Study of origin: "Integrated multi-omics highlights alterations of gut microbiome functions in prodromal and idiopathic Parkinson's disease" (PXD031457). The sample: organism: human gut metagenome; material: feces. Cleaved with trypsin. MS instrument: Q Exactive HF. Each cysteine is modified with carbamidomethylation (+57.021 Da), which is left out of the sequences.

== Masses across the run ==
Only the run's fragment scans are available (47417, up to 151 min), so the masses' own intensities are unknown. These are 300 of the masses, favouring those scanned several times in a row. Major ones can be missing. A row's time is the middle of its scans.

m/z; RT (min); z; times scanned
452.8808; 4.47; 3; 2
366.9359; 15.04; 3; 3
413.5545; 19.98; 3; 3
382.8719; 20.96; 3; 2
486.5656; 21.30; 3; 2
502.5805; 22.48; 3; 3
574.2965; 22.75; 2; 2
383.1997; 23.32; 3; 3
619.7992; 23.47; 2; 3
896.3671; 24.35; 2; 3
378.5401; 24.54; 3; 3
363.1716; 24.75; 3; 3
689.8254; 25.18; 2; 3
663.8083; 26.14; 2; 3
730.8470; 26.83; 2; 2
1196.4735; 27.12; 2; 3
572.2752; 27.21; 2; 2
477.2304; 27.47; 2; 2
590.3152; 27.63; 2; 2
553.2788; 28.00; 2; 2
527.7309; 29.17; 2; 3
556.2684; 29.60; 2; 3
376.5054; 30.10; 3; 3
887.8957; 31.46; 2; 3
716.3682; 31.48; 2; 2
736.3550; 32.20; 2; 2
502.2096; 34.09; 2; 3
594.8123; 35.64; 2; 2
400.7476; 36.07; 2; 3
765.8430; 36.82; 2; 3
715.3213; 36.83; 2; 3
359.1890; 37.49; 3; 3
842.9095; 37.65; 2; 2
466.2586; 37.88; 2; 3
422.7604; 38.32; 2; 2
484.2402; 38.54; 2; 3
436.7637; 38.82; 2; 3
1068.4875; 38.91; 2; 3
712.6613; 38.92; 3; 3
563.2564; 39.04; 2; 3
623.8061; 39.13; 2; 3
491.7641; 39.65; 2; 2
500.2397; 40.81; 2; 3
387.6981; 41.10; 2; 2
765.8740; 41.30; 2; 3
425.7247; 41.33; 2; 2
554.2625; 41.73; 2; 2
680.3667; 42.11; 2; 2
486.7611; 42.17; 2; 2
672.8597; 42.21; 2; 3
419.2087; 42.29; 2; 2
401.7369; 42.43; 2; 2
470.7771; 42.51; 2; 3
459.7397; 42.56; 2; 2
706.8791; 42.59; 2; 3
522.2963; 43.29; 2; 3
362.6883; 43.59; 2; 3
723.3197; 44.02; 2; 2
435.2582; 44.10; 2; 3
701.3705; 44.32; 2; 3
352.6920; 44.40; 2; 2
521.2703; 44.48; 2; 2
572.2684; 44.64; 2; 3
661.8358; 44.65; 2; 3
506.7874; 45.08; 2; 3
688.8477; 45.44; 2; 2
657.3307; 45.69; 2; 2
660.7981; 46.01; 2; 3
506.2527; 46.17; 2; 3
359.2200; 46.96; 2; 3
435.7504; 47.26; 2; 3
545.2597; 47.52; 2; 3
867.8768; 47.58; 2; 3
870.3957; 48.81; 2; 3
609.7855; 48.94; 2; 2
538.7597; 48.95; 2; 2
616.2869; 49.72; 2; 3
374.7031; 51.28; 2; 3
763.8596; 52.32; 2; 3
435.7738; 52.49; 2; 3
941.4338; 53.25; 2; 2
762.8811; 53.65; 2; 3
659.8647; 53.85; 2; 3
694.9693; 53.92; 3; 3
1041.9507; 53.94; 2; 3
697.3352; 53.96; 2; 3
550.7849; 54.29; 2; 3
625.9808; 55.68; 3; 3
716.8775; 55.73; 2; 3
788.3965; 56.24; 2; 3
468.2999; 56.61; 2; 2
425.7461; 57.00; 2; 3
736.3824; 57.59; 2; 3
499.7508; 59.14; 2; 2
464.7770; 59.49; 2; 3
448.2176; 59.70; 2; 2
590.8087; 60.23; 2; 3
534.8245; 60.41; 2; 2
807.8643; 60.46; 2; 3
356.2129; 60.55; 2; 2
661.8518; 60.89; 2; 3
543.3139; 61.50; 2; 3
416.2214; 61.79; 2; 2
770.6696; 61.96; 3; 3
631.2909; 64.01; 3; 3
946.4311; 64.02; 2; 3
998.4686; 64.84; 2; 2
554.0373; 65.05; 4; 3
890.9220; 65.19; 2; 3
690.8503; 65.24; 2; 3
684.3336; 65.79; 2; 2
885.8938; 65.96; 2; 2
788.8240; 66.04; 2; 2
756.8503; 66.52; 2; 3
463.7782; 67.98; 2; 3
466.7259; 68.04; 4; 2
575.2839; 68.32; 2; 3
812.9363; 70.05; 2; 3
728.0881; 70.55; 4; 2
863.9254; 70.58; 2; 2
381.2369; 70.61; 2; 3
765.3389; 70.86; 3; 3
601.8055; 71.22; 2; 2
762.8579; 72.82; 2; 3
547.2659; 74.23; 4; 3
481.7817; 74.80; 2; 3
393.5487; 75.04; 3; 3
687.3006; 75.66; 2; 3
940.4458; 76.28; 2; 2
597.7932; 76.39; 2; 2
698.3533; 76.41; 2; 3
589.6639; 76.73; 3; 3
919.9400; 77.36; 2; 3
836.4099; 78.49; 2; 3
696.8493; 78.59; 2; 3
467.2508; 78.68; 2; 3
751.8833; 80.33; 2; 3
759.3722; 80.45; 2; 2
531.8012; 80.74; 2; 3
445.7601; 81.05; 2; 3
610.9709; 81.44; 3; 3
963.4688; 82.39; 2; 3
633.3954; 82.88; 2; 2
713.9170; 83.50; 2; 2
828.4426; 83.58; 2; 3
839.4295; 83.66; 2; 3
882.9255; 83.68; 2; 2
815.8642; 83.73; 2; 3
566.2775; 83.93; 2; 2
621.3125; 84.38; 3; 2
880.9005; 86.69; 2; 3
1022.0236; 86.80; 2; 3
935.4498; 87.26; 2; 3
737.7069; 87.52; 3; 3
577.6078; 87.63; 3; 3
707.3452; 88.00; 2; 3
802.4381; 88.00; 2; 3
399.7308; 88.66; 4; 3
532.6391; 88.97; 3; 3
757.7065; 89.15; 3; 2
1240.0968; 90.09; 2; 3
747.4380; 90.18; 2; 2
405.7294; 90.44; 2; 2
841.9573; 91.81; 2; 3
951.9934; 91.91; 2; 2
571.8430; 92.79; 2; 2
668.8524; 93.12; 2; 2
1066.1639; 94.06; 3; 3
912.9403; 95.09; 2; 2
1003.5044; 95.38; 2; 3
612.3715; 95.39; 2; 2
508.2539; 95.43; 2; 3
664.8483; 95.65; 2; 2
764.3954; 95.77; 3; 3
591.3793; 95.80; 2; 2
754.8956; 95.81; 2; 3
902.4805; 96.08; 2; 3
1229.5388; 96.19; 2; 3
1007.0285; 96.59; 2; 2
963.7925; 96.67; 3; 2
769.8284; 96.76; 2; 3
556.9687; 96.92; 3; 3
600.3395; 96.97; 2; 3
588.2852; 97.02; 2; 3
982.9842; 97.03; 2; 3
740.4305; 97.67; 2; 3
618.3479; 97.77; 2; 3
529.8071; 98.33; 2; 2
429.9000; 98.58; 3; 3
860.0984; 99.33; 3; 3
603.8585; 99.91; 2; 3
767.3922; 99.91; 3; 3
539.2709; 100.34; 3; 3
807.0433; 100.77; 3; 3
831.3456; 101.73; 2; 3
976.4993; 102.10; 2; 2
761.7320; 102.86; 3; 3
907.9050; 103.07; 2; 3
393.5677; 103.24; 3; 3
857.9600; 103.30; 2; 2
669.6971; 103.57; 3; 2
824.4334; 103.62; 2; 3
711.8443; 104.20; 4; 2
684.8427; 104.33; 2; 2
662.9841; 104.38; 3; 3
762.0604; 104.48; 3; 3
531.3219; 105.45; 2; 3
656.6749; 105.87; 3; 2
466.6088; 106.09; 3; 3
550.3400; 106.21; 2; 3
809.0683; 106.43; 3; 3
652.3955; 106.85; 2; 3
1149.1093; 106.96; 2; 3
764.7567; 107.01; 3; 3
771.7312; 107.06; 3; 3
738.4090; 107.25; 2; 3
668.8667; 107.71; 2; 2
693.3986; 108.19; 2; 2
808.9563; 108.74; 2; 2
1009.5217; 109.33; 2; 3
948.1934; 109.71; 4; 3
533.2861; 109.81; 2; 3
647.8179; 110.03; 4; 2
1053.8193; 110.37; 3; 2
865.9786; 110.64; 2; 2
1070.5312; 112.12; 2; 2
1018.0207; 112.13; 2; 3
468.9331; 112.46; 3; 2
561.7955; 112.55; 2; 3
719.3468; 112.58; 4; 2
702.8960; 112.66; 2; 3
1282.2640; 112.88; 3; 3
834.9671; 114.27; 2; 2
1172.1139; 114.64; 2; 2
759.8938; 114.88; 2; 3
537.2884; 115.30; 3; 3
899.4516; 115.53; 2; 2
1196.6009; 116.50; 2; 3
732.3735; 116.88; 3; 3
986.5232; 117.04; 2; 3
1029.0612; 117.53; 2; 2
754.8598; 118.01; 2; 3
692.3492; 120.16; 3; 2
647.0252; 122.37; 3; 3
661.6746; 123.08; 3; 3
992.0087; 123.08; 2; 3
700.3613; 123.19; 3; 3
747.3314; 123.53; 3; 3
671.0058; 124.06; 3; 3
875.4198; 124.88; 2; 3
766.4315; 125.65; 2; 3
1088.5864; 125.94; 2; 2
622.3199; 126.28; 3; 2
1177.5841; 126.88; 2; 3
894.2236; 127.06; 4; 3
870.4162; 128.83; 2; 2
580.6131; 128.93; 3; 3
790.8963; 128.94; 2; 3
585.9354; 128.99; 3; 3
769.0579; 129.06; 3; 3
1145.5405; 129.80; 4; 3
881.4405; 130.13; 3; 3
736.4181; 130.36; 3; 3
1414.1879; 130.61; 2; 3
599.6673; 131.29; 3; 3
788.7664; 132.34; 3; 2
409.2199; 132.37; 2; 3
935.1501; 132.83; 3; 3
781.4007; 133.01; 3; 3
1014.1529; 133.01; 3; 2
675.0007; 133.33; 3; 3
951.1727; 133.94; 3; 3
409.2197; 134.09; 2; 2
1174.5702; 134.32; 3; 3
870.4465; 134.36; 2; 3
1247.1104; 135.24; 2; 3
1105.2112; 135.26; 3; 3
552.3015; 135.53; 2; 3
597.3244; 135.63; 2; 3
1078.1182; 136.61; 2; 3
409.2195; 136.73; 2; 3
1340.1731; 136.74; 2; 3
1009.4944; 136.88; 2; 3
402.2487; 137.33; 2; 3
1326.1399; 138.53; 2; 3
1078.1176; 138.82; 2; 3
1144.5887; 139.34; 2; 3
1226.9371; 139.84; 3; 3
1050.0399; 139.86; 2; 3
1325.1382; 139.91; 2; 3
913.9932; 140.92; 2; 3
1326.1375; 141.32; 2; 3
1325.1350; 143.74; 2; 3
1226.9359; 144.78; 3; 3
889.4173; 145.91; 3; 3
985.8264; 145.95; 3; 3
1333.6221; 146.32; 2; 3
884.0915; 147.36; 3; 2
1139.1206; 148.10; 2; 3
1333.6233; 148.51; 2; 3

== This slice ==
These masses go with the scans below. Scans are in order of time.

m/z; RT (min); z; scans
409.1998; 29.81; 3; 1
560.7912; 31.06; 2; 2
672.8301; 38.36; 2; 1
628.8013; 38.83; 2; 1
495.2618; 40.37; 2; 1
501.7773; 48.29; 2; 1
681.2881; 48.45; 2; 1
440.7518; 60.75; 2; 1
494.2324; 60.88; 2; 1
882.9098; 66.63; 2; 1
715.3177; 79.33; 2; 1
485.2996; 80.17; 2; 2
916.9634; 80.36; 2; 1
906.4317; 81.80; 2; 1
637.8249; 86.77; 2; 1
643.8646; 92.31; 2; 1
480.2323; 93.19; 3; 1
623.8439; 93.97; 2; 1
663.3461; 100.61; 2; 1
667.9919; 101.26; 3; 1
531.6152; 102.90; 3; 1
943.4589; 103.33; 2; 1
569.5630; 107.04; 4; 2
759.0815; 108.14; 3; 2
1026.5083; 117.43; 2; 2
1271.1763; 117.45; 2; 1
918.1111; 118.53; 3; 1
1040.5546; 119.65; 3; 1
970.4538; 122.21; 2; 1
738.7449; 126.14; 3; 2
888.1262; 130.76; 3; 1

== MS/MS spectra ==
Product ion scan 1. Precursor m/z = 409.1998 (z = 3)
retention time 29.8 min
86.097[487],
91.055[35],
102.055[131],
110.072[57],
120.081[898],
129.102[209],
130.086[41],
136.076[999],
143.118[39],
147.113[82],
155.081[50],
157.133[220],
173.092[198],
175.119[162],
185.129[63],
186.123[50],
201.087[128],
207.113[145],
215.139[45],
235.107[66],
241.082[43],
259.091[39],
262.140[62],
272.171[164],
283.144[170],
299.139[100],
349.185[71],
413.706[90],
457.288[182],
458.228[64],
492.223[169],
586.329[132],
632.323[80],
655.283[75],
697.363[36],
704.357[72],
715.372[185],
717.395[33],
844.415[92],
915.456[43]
Fragment matches: 175.119 is y1, 272.171 is y2, 457.288 is y4, 586.329 is y5, 715.372 is y6, 844.415 is y7, 915.456 is y8, 458.228 is y8²⁺, 697.363 is y6-H2O, 349.185 is y6-H2O²⁺, 413.706 is y7-H2O²⁺, 283.144 is a2, 173.092 is AE-CO internal, 186.123 is GK internal, 201.087 is AE internal, 207.113 is YA-CO internal, 235.107 is YA internal, 241.082 is EE-H2O internal, 259.091 is EE internal, 102.055 is imm E, 120.081 is imm F, 136.076 is imm Y
Peptide call: FYAEEEGKPR
Probability correct: 99%

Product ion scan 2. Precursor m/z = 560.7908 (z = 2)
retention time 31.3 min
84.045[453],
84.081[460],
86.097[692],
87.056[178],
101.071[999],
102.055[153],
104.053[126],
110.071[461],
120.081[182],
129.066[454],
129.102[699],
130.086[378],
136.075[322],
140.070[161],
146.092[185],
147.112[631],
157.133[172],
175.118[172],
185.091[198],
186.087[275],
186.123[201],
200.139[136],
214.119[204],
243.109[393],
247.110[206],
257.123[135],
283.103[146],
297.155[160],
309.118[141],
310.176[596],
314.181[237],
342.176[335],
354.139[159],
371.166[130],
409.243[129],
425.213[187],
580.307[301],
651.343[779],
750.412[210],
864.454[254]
Fragment matches: 147.112 is y1, 310.176 is y2, 409.243 is y3, 580.307 is y5, 651.343 is y6, 750.412 is y7, 864.454 is y8, 129.066 is b2, 257.123 is b3, 371.166 is b4, 129.102 is y1-H2O, 130.086 is y1-NH3, 354.139 is b4-NH3, 101.071 is a2, 186.087 is GQ internal, 186.123 is NV-CO internal, 214.119 is NV internal, 243.109 is QN internal, 342.176 is QNV internal, 84.045 is imm Q-NH3, 84.081 is imm K-NH3, 87.056 is imm N, 136.075 is imm Y
Peptide call: AGQNVAGNVYK
Probability correct: 99%

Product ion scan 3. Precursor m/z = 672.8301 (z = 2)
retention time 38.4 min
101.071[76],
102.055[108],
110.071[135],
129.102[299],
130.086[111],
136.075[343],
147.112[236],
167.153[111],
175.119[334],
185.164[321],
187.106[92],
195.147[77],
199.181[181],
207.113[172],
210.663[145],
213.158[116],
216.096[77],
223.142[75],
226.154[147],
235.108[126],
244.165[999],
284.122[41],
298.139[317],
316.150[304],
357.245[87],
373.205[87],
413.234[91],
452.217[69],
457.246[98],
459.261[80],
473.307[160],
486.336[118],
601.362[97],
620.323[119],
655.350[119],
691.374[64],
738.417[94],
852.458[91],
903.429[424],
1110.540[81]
Fragment matches: 175.119 is y1, 486.336 is y4, 601.362 is y5, 738.417 is y6, 852.458 is y7, 1110.540 is y9, 235.108 is b2, 207.113 is a2, 102.055 is imm E, 110.071 is imm H, 136.075 is imm Y
Peptide call: YAEENHDVLVR
Probability correct: 99%

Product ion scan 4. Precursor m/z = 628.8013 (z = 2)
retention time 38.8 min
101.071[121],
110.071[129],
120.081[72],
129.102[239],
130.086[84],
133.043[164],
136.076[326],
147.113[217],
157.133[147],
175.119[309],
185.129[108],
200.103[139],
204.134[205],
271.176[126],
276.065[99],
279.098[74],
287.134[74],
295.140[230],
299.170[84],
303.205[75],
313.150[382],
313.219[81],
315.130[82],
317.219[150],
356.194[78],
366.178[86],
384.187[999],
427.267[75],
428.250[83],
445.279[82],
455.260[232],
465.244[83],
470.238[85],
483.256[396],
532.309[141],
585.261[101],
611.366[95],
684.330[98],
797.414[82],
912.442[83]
Fragment matches: 147.113 is y1, 470.238 is y4, 585.261 is y5, 684.330 is y6, 797.414 is y7, 912.442 is y8, 185.129 is b2, 129.102 is y1-H2O, 130.086 is y1-NH3, 157.133 is a2, 110.071 is imm H, 133.043 is imm C(cam)
Peptide call: IACDLVDEGHK
Probability correct: 99%

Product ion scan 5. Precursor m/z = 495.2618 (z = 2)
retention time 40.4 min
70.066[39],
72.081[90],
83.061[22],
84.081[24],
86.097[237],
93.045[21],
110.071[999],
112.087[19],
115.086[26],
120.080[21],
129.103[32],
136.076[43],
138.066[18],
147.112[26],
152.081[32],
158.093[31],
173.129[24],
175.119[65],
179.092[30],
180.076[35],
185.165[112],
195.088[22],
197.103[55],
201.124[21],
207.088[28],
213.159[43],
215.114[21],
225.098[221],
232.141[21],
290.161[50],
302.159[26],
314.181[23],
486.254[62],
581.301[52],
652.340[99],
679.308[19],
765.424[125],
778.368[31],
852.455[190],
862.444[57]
Fragment matches: 175.119 is y1, 232.141 is y2, 581.301 is y5, 652.340 is y6, 765.424 is y7, 852.455 is y8, 225.098 is b2, 158.093 is y1-NH3, 215.114 is y2-NH3, 314.181 is y3-NH3, 207.088 is b2-H2O, 197.103 is a2, 486.254 is precursor-H2O²⁺, 173.129 is SL-CO internal, 201.124 is SL internal, 72.081 is imm V, 86.097 is imm L/I, 110.071 is imm H, 112.087 is imm R-NH3, 136.076 is imm Y
Peptide call: HSLASYVGR
Probability correct: 99%

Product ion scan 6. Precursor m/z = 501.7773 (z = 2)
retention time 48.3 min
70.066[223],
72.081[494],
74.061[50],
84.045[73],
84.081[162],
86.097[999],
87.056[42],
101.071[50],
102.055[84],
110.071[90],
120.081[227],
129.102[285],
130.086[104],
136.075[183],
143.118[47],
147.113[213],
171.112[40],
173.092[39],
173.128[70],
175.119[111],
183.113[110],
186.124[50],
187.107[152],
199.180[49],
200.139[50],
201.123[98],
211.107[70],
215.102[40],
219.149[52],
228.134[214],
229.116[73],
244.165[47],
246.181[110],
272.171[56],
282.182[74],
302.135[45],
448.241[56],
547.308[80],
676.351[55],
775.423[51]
Fragment matches: 147.113 is y1, 246.181 is y2, 448.241 is y4, 547.308 is y5, 676.351 is y6, 775.423 is y7, 228.134 is b2, 129.102 is y1-H2O, 130.086 is y1-NH3, 211.107 is b2-NH3, 200.139 is a2, 187.107 is VS internal, 201.123 is VE-CO internal, 215.102 is DV internal, 229.116 is VE internal, 302.135 is VSD internal, 72.081 is imm V, 84.045 is imm E-H2O, 84.081 is imm K-NH3, 86.097 is imm L/I, 87.056 is imm N, 102.055 is imm E
Peptide call: LNVEVSDVK
Probability correct: 99%

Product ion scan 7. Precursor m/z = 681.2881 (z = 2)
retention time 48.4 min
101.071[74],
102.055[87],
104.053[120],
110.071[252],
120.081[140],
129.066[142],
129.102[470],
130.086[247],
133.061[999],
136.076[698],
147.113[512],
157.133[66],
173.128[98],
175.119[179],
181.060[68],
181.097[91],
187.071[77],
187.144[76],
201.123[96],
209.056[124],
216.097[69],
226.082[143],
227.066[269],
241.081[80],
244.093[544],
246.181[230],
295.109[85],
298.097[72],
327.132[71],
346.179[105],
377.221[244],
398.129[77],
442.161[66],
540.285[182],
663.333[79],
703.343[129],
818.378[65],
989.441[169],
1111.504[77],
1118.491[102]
Fragment matches: 147.113 is y1, 246.181 is y2, 377.221 is y3, 540.285 is y4, 703.343 is y5, 818.378 is y6, 989.441 is y8, 1118.491 is y9, 244.093 is b2, 129.102 is y1-H2O, 130.086 is y1-NH3, 226.082 is b2-H2O, 227.066 is b2-NH3, 216.097 is a2, 187.071 is EG internal, 295.109 is YM internal, 327.132 is YY internal, 442.161 is DYY internal, 101.071 is imm Q, 102.055 is imm E, 104.053 is imm M, 136.076 is imm Y
Peptide call: DQEGNDYYMVK
Probability correct: 99%

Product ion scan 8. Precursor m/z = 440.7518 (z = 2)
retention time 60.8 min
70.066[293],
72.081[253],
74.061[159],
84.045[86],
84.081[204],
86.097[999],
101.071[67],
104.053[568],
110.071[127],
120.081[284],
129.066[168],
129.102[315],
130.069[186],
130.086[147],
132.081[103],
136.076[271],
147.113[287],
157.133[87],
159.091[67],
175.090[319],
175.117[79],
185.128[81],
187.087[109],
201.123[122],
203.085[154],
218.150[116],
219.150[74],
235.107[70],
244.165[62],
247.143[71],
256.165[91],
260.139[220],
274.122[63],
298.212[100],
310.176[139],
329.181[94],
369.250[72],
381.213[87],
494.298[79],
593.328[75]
Fragment matches: 147.113 is y1, 310.176 is y2, 381.213 is y3, 494.298 is y4, 203.085 is b2, 274.122 is b3, 129.102 is y1-H2O, 130.086 is y1-NH3, 175.090 is a2, 157.133 is AI-CO internal, 185.128 is AI internal, 235.107 is AY internal, 256.165 is AAI internal, 298.212 is AIL internal, 369.250 is AAIL internal, 84.081 is imm K-NH3, 86.097 is imm L/I, 104.053 is imm M, 136.076 is imm Y
Peptide call: MAAILAYK
Probability correct: 99%

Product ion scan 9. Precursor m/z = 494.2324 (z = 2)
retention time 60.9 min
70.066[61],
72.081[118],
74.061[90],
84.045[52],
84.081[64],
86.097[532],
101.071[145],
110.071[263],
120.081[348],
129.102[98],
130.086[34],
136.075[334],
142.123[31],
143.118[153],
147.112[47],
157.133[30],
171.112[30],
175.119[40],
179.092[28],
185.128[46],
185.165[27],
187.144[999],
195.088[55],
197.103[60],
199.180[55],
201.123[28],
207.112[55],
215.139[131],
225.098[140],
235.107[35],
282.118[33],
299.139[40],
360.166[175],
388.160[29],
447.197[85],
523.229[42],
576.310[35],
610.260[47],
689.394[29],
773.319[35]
Fragment matches: 360.166 is y3, 447.197 is y4, 610.260 is y5, 773.319 is y6, 215.139 is b2, 74.061 is a1, 187.144 is a2, 195.088 is HG internal, 197.103 is SH-CO internal, 225.098 is SH internal, 282.118 is SHG internal, 388.160 is YSH internal, 86.097 is imm L/I, 110.071 is imm H, 120.081 is imm F, 136.075 is imm Y
Peptide call: TLYYSHGF
Probability correct: 65%

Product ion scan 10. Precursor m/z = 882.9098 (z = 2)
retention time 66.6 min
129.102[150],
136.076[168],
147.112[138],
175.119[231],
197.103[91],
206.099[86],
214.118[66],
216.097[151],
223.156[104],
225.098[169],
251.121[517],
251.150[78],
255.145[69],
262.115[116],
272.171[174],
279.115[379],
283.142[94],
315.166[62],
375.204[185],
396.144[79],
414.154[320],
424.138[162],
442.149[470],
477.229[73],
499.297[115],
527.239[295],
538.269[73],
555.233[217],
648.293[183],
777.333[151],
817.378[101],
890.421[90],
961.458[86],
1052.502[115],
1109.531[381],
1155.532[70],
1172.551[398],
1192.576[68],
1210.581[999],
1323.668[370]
Fragment matches: 147.112 is y1, 477.229 is y4, 648.293 is y6, 777.333 is y7, 890.421 is y8, 961.458 is y9, 1172.551 is y11, 279.115 is b2, 129.102 is y1-H2O, 1155.532 is y11-NH3, 251.121 is a2, 283.142 is PNA internal, 315.166 is VNT internal
Peptide call: MFVNTPNALEGNNTDK
Probability correct: 90%

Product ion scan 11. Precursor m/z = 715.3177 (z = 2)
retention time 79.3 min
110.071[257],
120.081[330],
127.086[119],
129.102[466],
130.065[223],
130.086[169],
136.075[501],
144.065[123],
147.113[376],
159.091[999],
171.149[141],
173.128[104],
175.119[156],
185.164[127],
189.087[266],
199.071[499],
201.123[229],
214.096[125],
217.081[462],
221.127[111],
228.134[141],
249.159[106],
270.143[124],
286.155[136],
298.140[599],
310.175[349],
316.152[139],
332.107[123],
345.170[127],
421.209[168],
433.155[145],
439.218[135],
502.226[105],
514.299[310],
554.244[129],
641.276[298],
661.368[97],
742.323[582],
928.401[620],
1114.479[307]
Fragment matches: 147.113 is y1, 310.175 is y2, 439.218 is y3, 554.244 is y4, 641.276 is y5, 742.323 is y6, 928.401 is y7, 1114.479 is y8, 217.081 is b2, 316.152 is b3, 502.226 is b4, 129.102 is y1-H2O, 130.086 is y1-NH3, 421.209 is y3-H2O, 199.071 is b2-H2O, 298.140 is b3-H2O, 189.087 is a2, 173.128 is TV-CO internal, 201.123 is TV internal, 286.155 is VW internal, 332.107 is SDE internal, 433.155 is TSDE internal, 136.075 is imm Y, 159.091 is imm W
Peptide call: DTVWWTSDEYK
Probability correct: 99%

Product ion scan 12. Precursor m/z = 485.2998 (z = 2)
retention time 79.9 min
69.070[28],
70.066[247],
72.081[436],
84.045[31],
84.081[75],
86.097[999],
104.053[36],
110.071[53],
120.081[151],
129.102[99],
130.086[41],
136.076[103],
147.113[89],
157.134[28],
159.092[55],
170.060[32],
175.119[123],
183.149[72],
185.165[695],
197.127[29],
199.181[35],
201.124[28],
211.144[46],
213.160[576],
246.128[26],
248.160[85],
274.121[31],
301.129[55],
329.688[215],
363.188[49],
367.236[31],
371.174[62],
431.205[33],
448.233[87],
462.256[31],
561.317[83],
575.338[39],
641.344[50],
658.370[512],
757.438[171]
Fragment matches: 175.119 is y1, 448.233 is y3, 561.317 is y4, 658.370 is y5, 329.688 is y5²⁺, 757.438 is y6, 213.160 is b2, 431.205 is y3-NH3, 641.344 is y5-NH3, 185.165 is a2, 183.149 is PL-CO internal, 197.127 is VP internal, 211.144 is PL internal, 246.128 is LC-CO internal, 274.121 is LC internal, 371.174 is PLC internal, 70.066 is imm P, 72.081 is imm V, 86.097 is imm L/I
Peptide call: VIVPLCLR
Probability correct: 99%

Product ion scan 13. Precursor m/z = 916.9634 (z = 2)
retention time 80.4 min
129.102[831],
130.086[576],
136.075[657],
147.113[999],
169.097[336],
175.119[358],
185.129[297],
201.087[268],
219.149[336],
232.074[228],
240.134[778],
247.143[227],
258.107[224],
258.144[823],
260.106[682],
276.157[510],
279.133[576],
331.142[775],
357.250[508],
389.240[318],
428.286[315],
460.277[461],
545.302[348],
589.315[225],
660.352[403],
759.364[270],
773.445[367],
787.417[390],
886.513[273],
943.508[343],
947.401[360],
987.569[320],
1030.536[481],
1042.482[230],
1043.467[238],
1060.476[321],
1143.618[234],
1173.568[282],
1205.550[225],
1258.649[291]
Fragment matches: 147.113 is y1, 276.157 is y2, 389.240 is y3, 460.277 is y4, 589.315 is y5, 660.352 is y6, 773.445 is y7, 886.513 is y8, 987.569 is y9, 787.417 is y14²⁺, 260.106 is b2, 331.142 is b3, 947.401 is b8, 1060.476 is b9, 1173.568 is b10, 129.102 is y1-H2O, 130.086 is y1-NH3, 258.144 is y2-H2O, 1042.482 is b9-H2O, 1043.467 is b9-NH3, 185.129 is LA internal, 201.087 is AE internal, 232.074 is CA internal, 136.075 is imm Y
Peptide call: VCAYTNHTILAEALEK
Probability correct: 99%

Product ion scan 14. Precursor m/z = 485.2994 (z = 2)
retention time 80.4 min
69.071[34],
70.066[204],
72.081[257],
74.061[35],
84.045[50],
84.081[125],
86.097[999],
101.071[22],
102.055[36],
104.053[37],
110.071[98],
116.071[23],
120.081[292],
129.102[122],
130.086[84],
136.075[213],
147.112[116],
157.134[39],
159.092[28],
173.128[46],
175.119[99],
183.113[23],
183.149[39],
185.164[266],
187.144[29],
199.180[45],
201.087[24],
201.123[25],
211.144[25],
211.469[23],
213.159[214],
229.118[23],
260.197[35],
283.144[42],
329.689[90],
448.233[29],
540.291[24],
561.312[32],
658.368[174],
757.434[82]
The same precursor as scan 12. The peaks in common include that scan's b2, y1, y3, y4, y5, y5²⁺ and y6.
Fragment matches: 175.119 is y1, 448.233 is y3, 561.312 is y4, 658.368 is y5, 329.689 is y5²⁺, 757.434 is y6, 213.159 is b2, 185.164 is a2, 183.149 is PL-CO internal, 211.144 is PL internal, 70.066 is imm P, 72.081 is imm V, 86.097 is imm L/I
Peptide call: VIVPLCLR
Probability correct: 98%

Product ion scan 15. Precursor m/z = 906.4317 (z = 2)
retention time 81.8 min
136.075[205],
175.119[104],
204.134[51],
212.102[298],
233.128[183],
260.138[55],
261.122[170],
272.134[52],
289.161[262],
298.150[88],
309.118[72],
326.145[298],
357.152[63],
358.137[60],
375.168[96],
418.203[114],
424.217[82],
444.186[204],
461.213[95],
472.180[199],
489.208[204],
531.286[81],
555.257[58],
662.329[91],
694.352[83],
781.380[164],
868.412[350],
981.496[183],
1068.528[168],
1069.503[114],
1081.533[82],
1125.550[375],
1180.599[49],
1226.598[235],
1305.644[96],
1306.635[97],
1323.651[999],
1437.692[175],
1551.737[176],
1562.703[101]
Fragment matches: 175.119 is y1, 289.161 is y2, 418.203 is y3, 531.286 is y4, 694.352 is y5, 781.380 is y6, 868.412 is y7, 981.496 is y8, 1068.528 is y9, 1125.550 is y10, 1226.598 is y11, 1323.651 is y12, 662.329 is y12²⁺, 1437.692 is y13, 1551.737 is y14, 261.122 is b2, 375.168 is b3, 489.208 is b4, 272.134 is y2-NH3, 1305.644 is y12-H2O, 1306.635 is y12-NH3, 357.152 is b3-H2O, 358.137 is b3-NH3, 472.180 is b4-NH3, 233.128 is a2, 461.213 is a4, 212.102 is PN internal, 326.145 is PNN internal, 136.075 is imm Y
Peptide call: YPNNPTGSLSSYIENR
Probability correct: 99%
Likely also present: ADCTGQVADINLMGYGK, 2+, precursor 906.91. Ions: 204.134 is y2, 424.217 is y4, 555.257 is y5, 1081.533 is y10, 1180.599 is y11

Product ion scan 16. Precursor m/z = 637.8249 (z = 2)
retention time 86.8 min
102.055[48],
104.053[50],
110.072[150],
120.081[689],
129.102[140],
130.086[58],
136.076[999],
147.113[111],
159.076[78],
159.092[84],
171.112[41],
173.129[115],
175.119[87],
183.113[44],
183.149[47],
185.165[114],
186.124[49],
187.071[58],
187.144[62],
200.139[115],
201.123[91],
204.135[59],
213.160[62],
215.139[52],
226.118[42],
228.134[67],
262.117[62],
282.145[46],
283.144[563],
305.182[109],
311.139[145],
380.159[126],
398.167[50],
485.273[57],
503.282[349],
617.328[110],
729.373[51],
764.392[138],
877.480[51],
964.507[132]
Fragment matches: 147.113 is y1, 204.135 is y2, 305.182 is y3, 503.282 is y5, 617.328 is y6, 764.392 is y7, 877.480 is y8, 964.507 is y9, 311.139 is b2, 398.167 is b3, 129.102 is y1-H2O, 130.086 is y1-NH3, 186.124 is y2-H2O, 485.273 is y5-H2O, 380.159 is b3-H2O, 283.144 is a2, 159.076 is TG internal, 173.129 is SI-CO internal, 183.113 is SI-H2O internal, 201.123 is SI internal, 262.117 is FN internal, 120.081 is imm F, 136.076 is imm Y
Peptide call: YFSIFNPTTGK
Probability correct: 99%

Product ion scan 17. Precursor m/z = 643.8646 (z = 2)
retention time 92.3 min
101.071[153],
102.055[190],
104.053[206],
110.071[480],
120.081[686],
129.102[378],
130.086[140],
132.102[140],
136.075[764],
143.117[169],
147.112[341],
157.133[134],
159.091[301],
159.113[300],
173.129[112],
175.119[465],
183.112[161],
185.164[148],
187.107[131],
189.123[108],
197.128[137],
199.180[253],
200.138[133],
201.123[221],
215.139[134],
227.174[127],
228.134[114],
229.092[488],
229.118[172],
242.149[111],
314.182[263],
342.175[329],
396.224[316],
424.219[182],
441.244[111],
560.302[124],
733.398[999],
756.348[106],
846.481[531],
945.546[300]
Fragment matches: 175.119 is y1, 733.398 is y7, 846.481 is y8, 945.546 is y9, 229.092 is b3, 342.175 is b4, 441.244 is b5, 314.182 is y3-NH3, 424.219 is b5-NH3, 200.138 is NL-CO internal, 228.134 is NL internal, 120.081 is imm F
Peptide call: GGNLVIPSFAVGR
Probability correct: 85%

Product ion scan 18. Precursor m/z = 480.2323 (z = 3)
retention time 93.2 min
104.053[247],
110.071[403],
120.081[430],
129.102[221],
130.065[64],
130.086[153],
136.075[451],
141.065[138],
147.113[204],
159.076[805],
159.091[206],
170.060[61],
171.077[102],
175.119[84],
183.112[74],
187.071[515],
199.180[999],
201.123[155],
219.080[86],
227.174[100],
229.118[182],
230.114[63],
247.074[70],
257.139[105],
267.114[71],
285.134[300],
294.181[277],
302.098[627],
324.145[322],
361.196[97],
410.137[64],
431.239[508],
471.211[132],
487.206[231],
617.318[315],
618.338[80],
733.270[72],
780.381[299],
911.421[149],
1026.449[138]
Fragment matches: 147.113 is y1, 294.181 is y2, 431.239 is y3, 617.318 is y4, 780.381 is y5, 911.421 is y6, 1026.449 is y7, 227.174 is b2, 129.102 is y1-H2O, 130.086 is y1-NH3, 199.180 is a2, 159.076 is DA-CO internal, 187.071 is DA internal, 201.123 is ID-CO internal, 219.080 is DM-CO internal, 229.118 is ID internal, 247.074 is DM internal, 257.139 is HF-CO internal, 285.134 is HF internal, 302.098 is DAD internal, 324.145 is WH internal, 410.137 is DMY internal, 471.211 is WHF internal, 487.206 is YWH internal, 104.053 is imm M, 110.071 is imm H, 120.081 is imm F, 136.075 is imm Y, 159.091 is imm W
Peptide call: LIDADMYWHFK
Probability correct: 99%

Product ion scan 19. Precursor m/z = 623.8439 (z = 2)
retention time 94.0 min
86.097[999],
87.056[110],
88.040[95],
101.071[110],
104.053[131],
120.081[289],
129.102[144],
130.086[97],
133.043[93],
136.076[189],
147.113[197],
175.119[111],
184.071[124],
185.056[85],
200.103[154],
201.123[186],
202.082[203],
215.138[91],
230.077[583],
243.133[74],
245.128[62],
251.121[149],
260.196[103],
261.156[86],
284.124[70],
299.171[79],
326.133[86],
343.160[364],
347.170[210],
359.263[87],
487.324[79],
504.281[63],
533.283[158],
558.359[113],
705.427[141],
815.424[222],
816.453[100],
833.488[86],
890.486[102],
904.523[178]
Fragment matches: 147.113 is y1, 260.196 is y2, 359.263 is y3, 487.324 is y4, 558.359 is y5, 705.427 is y6, 833.488 is y7, 904.523 is y8, 230.077 is b2, 343.160 is b3, 129.102 is y1-H2O, 130.086 is y1-NH3, 816.453 is y7-NH3, 326.133 is b3-NH3, 87.056 is a1, 202.082 is a2, 200.103 is AQ internal, 299.171 is AQV internal, 347.170 is AQF internal, 86.097 is imm L/I, 88.040 is imm D, 101.071 is imm Q, 120.081 is imm F
Peptide call: NDLAQFAQVLK
Probability correct: 99%

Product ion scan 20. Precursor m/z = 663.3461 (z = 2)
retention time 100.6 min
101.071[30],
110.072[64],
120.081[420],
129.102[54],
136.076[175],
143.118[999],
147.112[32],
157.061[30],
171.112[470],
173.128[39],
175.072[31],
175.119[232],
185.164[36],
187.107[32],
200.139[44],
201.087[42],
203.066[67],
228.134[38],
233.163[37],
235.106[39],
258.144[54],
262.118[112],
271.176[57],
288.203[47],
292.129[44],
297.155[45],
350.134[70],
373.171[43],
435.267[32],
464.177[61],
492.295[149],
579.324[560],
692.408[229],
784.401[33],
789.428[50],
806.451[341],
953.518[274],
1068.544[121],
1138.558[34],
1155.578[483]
Fragment matches: 175.119 is y1, 288.203 is y2, 435.267 is y3, 492.295 is y4, 579.324 is y5, 692.408 is y6, 806.451 is y7, 953.518 is y8, 1068.544 is y9, 1155.578 is y10, 171.112 is b2, 258.144 is b3, 373.171 is b4, 271.176 is y2-NH3, 789.428 is y7-NH3, 1138.558 is y10-NH3, 143.118 is a2, 175.072 is SD-CO internal, 187.107 is VS internal, 200.139 is NI-CO internal, 203.066 is SD internal, 228.134 is NI internal, 262.118 is FN internal, 292.129 is SGF internal, 350.134 is SDF internal, 464.177 is SDFN internal, 120.081 is imm F
Peptide call: AVSDFNISGFIR
Probability correct: 99%

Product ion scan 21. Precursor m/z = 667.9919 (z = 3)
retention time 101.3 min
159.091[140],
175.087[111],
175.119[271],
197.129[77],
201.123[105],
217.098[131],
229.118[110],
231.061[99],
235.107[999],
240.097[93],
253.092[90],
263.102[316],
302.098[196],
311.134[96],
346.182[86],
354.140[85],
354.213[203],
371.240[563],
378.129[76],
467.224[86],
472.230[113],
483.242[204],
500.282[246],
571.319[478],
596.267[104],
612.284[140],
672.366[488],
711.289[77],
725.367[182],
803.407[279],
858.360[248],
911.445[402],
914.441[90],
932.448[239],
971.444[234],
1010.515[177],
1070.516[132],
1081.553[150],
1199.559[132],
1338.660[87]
Fragment matches: 175.119 is y1, 371.240 is y3, 500.282 is y4, 571.319 is y5, 672.366 is y6, 803.407 is y7, 932.448 is y8, 263.102 is b2, 858.360 is b7, 971.444 is b8, 1070.516 is b9, 1199.559 is b10, 354.213 is y3-NH3, 235.107 is a2, 197.129 is PV internal, 201.123 is DL-CO internal, 229.118 is DL internal, 253.092 is HD internal, 354.140 is THD internal, 467.224 is LTHD internal
Peptide call: FDELTHDLVEMTAEPVR
Probability correct: 99%
Likely also present: DFDDAVEQAVWLEHGNR, 3+, precursor 667.64. Ions: 346.182 is y3, 378.129 is b3, 483.242 is y4, 612.284 is y5, 725.367 is y6, 911.445 is y7, 1010.515 is y8, 1081.553 is y9, 1338.660 is y11

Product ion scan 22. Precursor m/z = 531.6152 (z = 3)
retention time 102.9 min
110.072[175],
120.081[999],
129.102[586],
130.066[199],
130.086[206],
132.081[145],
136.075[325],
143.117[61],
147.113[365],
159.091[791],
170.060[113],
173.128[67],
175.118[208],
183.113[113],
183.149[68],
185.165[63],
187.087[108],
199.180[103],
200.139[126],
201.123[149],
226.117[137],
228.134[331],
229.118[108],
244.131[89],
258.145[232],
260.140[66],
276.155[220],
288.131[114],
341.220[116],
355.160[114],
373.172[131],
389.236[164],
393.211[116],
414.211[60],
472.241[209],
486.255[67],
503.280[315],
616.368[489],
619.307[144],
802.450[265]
Fragment matches: 147.113 is y1, 276.155 is y2, 389.236 is y3, 503.280 is y4, 616.368 is y5, 802.450 is y6, 244.131 is b2, 373.172 is b3, 187.087 is b3²⁺, 472.241 is b4, 619.307 is b5, 129.102 is y1-H2O, 130.086 is y1-NH3, 258.145 is y2-H2O, 130.066 is y2-NH3²⁺, 486.255 is y4-NH3, 393.211 is y6-NH3²⁺, 226.117 is b2-H2O, 355.160 is b3-H2O, 200.139 is LN-CO internal, 201.123 is EV-CO internal, 228.134 is LN internal, 229.118 is EV internal, 260.140 is TW-CO internal, 288.131 is TW internal, 341.220 is LNL internal, 414.211 is WLN internal, 120.081 is imm F, 159.091 is imm W
Peptide call: DKEVFATWLNLEK
Probability correct: 99%

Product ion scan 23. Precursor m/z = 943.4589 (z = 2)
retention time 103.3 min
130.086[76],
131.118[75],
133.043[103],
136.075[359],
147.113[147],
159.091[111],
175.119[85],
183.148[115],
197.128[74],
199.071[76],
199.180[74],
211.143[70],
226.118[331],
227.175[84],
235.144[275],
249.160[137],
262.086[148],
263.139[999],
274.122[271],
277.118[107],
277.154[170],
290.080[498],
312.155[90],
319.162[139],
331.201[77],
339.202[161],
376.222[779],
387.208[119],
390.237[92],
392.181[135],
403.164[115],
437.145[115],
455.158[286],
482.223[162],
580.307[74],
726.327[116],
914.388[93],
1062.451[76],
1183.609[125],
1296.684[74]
Fragment matches: 147.113 is y1, 319.162 is y3, 482.223 is y4, 211.143 is b2, 339.202 is b3, 130.086 is y1-NH3, 183.148 is a2, 136.075 is imm Y, 159.091 is imm W
Peptide call: LPQLQNEFGMGWYGDK with an M+3 precursor
Probability correct: 55%

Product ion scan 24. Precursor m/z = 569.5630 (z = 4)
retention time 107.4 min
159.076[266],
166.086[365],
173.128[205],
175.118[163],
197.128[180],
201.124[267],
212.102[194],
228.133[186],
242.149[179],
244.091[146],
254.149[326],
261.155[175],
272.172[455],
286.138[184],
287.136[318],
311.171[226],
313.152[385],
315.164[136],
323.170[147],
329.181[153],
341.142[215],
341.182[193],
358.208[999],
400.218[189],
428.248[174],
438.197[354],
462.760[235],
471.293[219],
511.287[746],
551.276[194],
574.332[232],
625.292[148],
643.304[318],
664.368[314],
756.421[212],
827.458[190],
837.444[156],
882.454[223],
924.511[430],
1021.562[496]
Fragment matches: 261.155 is y2, 358.208 is y3, 471.293 is y4, 756.421 is y7, 827.458 is y8, 924.511 is y9, 462.760 is y9²⁺, 1021.562 is y10, 511.287 is y10²⁺, 159.076 is b2, 287.136 is b3, 400.218 is b4, 643.304 is b7, 341.182 is y3-NH3, 625.292 is b7-H2O, 173.128 is SL-CO internal, 201.124 is SL internal, 212.102 is PN internal, 228.133 is VQ internal, 242.149 is QL internal, 244.091 is GDA internal, 286.138 is LGD internal, 323.170 is PPAG internal, 341.142 is PAGD internal, 438.197 is PPAGD internal
Peptide call: SAQLGDAVQLASLPPAGDILPNK
Probability correct: 99%

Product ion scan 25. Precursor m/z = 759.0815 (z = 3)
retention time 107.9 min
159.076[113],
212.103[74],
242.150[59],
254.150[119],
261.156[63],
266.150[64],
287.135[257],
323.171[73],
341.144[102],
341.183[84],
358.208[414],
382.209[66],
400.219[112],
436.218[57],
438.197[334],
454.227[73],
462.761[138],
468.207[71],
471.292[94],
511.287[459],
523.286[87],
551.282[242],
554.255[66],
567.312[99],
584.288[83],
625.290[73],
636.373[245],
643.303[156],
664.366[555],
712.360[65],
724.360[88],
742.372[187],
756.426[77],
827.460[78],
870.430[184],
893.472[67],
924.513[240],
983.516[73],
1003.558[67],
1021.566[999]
Same neutral mass as scan 24, in a different charge state and at about the same time. Shared peaks include scan 24's y3, y4, y7, y8, y9, y9²⁺, y10 and y10²⁺.
Fragment matches: 261.156 is y2, 358.208 is y3, 471.292 is y4, 756.426 is y7, 827.460 is y8, 924.513 is y9, 462.761 is y9²⁺, 1021.566 is y10, 511.287 is y10²⁺, 159.076 is b2, 287.135 is b3, 400.219 is b4, 643.303 is b7, 742.372 is b8, 870.430 is b9, 983.516 is b10, 341.183 is y3-NH3, 1003.558 is y10-H2O, 382.209 is b4-H2O, 554.255 is b6-H2O, 625.290 is b7-H2O, 724.360 is b8-H2O, 212.103 is PN internal, 242.150 is QL internal, 266.150 is PPA internal, 323.171 is PPAG internal, 341.144 is PAGD internal, 438.197 is PPAGD internal, 454.227 is PAGDI internal, 551.282 is PPAGDI internal, 567.312 is PAGDIL internal
Peptide call: SAQLGDAVQLASLPPAGDILPNK
Probability correct: 99%

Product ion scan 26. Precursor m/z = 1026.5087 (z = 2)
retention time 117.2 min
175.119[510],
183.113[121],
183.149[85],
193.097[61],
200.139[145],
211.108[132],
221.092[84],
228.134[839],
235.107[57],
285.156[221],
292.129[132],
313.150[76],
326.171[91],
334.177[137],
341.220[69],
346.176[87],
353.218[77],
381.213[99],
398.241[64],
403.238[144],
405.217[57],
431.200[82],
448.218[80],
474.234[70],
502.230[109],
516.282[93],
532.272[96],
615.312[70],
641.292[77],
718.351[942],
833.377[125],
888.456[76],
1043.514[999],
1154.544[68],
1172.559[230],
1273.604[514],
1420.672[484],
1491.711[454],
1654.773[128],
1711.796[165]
Fragment matches: 175.119 is y1, 532.272 is y4, 718.351 is y5, 833.377 is y6, 1043.514 is y8, 1172.559 is y9, 1273.604 is y10, 1420.672 is y11, 1491.711 is y12, 1654.773 is y13, 1711.796 is y14, 228.134 is b2, 341.220 is b3, 398.241 is b4, 1154.544 is y9-H2O, 211.108 is b2-NH3, 381.213 is b4-NH3, 615.312 is b6-NH3, 200.139 is a2, 193.097 is GY-CO internal, 221.092 is GY internal, 235.107 is YA internal, 285.156 is NLG internal, 292.129 is GYA internal, 326.171 is PID internal, 334.177 is LGY internal, 448.218 is NLGY internal, 641.292 is PIDWE internal
Peptide call: LNLGYAFTEPIDWELDR
Probability correct: 99%

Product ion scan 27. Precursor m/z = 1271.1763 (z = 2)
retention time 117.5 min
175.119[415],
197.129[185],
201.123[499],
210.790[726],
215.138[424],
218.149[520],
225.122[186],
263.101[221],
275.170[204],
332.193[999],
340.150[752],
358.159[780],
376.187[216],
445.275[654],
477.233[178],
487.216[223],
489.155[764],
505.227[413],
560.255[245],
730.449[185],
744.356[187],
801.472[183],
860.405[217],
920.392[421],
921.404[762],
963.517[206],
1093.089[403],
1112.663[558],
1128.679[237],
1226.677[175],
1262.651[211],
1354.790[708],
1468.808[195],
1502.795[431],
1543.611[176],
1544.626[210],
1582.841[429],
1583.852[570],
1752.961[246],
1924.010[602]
Fragment matches: 218.149 is y2, 275.170 is y3, 332.193 is y4, 445.275 is y5, 1128.679 is y11, 1354.790 is y13, 1468.808 is y14, 1582.841 is y15, 1752.961 is y17, 1924.010 is y19, 358.159 is b3, 505.227 is b4, 860.405 is b8, 201.123 is y2-NH3, 225.122 is b2-H2O, 340.150 is b3-H2O, 487.216 is b4-H2O, 215.138 is a2, 477.233 is a4, 1262.651 is precursor-NH3²⁺, 263.101 is DF internal, 376.187 is IDF internal, 1583.852 is y15 iso1
Peptide call: EIDFLGNAVNNPERPFVAILGGAK
Probability correct: 99%

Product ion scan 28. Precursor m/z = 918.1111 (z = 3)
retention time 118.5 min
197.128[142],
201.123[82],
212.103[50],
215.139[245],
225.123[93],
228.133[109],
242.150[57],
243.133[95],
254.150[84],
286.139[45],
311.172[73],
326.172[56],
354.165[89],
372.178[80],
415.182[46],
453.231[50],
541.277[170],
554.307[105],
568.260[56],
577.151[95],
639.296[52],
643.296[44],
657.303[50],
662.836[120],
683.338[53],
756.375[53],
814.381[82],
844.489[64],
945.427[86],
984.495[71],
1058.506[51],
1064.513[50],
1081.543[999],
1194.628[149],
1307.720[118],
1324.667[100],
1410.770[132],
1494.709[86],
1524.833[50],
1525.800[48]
Fragment matches: 554.307 is y4, 683.338 is y5, 814.381 is y6, 984.495 is y8, 1081.543 is y9, 541.277 is y9²⁺, 1194.628 is y10, 1307.720 is y11, 243.133 is b2, 372.178 is b3, 657.303 is b6, 756.375 is b7, 1064.513 is y9-NH3, 225.123 is b2-H2O, 354.165 is b3-H2O, 453.231 is b4-H2O, 568.260 is b5-H2O, 639.296 is b6-H2O, 215.139 is a2, 286.139 is VDA internal, 415.182 is EVDA internal
Peptide call: EIEVDAVCDGEDILIPGIMEHIER
Probability correct: 90%

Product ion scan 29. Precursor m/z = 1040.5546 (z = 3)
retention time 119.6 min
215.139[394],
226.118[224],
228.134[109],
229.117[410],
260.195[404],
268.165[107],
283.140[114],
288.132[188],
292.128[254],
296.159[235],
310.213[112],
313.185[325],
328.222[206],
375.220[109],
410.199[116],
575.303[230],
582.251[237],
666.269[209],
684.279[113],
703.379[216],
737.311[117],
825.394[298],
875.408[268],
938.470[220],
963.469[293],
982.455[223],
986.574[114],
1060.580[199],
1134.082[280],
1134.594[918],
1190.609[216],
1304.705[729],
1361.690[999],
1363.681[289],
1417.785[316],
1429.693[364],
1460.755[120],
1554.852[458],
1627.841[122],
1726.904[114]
Fragment matches: 260.195 is y2, 375.220 is y3, 575.303 is y5, 825.394 is y7, 938.470 is y8, 1134.594 is y10, 1304.705 is y12, 1417.785 is y13, 1554.852 is y14, 1060.580 is y20²⁺, 313.185 is b3, 296.159 is b3-NH3, 410.199 is b4-H2O, 582.251 is b6-H2O, 684.279 is b7-NH3, 982.455 is b10-NH3, 1363.681 is b27-H2O²⁺, 226.118 is PQ internal, 228.134 is QV internal, 229.117 is ID internal, 268.165 is GLP internal, 283.140 is GPQ internal, 310.213 is LPV internal
Peptide call: QAIDGDTAQVGPQIAVHLGLPVISYAEDIK with an M+1 precursor
Probability correct: 90%

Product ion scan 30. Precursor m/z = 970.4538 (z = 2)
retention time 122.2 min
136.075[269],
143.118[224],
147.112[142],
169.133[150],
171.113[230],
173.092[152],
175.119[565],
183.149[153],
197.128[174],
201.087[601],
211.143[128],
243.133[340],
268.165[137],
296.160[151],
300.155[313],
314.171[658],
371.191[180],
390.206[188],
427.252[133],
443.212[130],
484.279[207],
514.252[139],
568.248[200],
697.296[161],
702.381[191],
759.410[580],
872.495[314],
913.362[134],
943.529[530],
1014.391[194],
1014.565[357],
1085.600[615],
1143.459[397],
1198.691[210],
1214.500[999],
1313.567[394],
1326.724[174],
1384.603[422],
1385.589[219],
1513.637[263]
Fragment matches: none made
Peptide call: unassigned

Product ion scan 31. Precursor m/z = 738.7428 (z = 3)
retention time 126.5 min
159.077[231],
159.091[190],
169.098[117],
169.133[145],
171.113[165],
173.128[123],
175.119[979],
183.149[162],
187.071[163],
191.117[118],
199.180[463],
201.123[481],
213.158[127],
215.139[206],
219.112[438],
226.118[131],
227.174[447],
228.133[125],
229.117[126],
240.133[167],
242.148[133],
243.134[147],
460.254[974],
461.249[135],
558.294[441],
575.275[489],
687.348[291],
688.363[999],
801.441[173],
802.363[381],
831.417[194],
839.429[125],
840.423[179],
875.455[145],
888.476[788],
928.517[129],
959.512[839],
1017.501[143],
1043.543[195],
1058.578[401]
Fragment matches: 175.119 is y1, 460.254 is y4, 575.275 is y5, 688.363 is y6, 801.441 is y7, 888.476 is y8, 959.512 is y9, 1058.578 is y10, 227.174 is b2, 875.455 is b8, 1043.543 is b10, 199.180 is a2, 159.077 is TG internal, 171.113 is VA internal, 173.128 is SL-CO internal, 201.123 is SL internal, 213.158 is IV internal, 226.118 is GPA internal, 229.117 is ID internal
Peptide call: LIFNTQTGPAIVASLIDLGDR
Probability correct: 99%

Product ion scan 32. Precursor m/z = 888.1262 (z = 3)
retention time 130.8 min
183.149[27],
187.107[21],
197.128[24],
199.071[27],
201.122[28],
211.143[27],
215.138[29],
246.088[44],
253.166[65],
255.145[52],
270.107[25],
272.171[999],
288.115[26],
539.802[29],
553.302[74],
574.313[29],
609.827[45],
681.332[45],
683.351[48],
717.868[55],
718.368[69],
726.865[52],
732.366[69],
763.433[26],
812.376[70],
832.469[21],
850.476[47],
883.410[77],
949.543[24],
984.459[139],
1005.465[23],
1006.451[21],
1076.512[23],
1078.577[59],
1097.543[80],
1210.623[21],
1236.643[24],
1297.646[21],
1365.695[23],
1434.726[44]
Fragment matches: 272.171 is y2, 681.332 is y5, 812.376 is y6, 883.410 is y7, 984.459 is y8, 1097.543 is y9, 1210.623 is y10, 1297.646 is y11, 553.302 is b5, 763.433 is b7, 850.476 is b8, 949.543 is b9, 1078.577 is b10, 539.802 is b10²⁺, 1236.643 is b12, 1365.695 is b13, 683.351 is b13²⁺, 726.865 is b14²⁺, 255.145 is y2-NH3, 253.166 is b2-NH3, 832.469 is b8-H2O, 574.313 is b11-H2O²⁺, 609.827 is b12-H2O²⁺, 1434.726 is b14-H2O, 717.868 is b14-H2O²⁺, 183.149 is PL-CO internal, 187.107 is SV internal, 197.128 is IT-H2O internal, 201.122 is LS internal, 211.143 is PL internal, 215.138 is IT internal, 270.107 is ESA-H2O internal, 288.115 is ESA internal, 718.368 is b14-H2O²⁺ iso1
Peptide call: IRPGEPLSVESAESLITAMFFDPR
Probability correct: 99%

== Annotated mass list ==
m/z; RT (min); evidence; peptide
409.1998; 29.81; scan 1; FYAEEEGKPR
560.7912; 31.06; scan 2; AGQNVAGNVYK
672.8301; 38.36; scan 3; YAEENHDVLVR
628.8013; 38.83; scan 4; IACDLVDEGHK
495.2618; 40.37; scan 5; HSLASYVGR
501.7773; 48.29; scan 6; LNVEVSDVK
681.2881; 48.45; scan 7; DQEGNDYYMVK
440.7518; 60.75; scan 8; MAAILAYK
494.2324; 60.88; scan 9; TLYYSHGF (uncertain)
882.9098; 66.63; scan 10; MFVNTPNALEGNNTDK
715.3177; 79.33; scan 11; DTVWWTSDEYK
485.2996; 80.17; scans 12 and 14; VIVPLCLR
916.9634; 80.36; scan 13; VCAYTNHTILAEALEK
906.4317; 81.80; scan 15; YPNNPTGSLSSYIENR
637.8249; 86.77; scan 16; YFSIFNPTTGK
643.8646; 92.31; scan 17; GGNLVIPSFAVGR
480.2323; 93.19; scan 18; LIDADMYWHFK
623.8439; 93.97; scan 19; NDLAQFAQVLK
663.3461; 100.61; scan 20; AVSDFNISGFIR
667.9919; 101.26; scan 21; FDELTHDLVEMTAEPVR
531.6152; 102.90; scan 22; DKEVFATWLNLEK
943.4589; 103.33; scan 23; LPQLQNEFGMGWYGDK with an M+3 precursor (uncertain)
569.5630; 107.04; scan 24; SAQLGDAVQLASLPPAGDILPNK
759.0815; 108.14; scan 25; SAQLGDAVQLASLPPAGDILPNK
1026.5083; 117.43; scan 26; LNLGYAFTEPIDWELDR
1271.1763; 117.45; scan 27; EIDFLGNAVNNPERPFVAILGGAK
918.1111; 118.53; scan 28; EIEVDAVCDGEDILIPGIMEHIER
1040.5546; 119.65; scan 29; QAIDGDTAQVGPQIAVHLGLPVISYAEDIK with an M+1 precursor
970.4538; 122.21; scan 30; unassigned
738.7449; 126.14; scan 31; LIFNTQTGPAIVASLIDLGDR
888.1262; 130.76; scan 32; IRPGEPLSVESAESLITAMFFDPR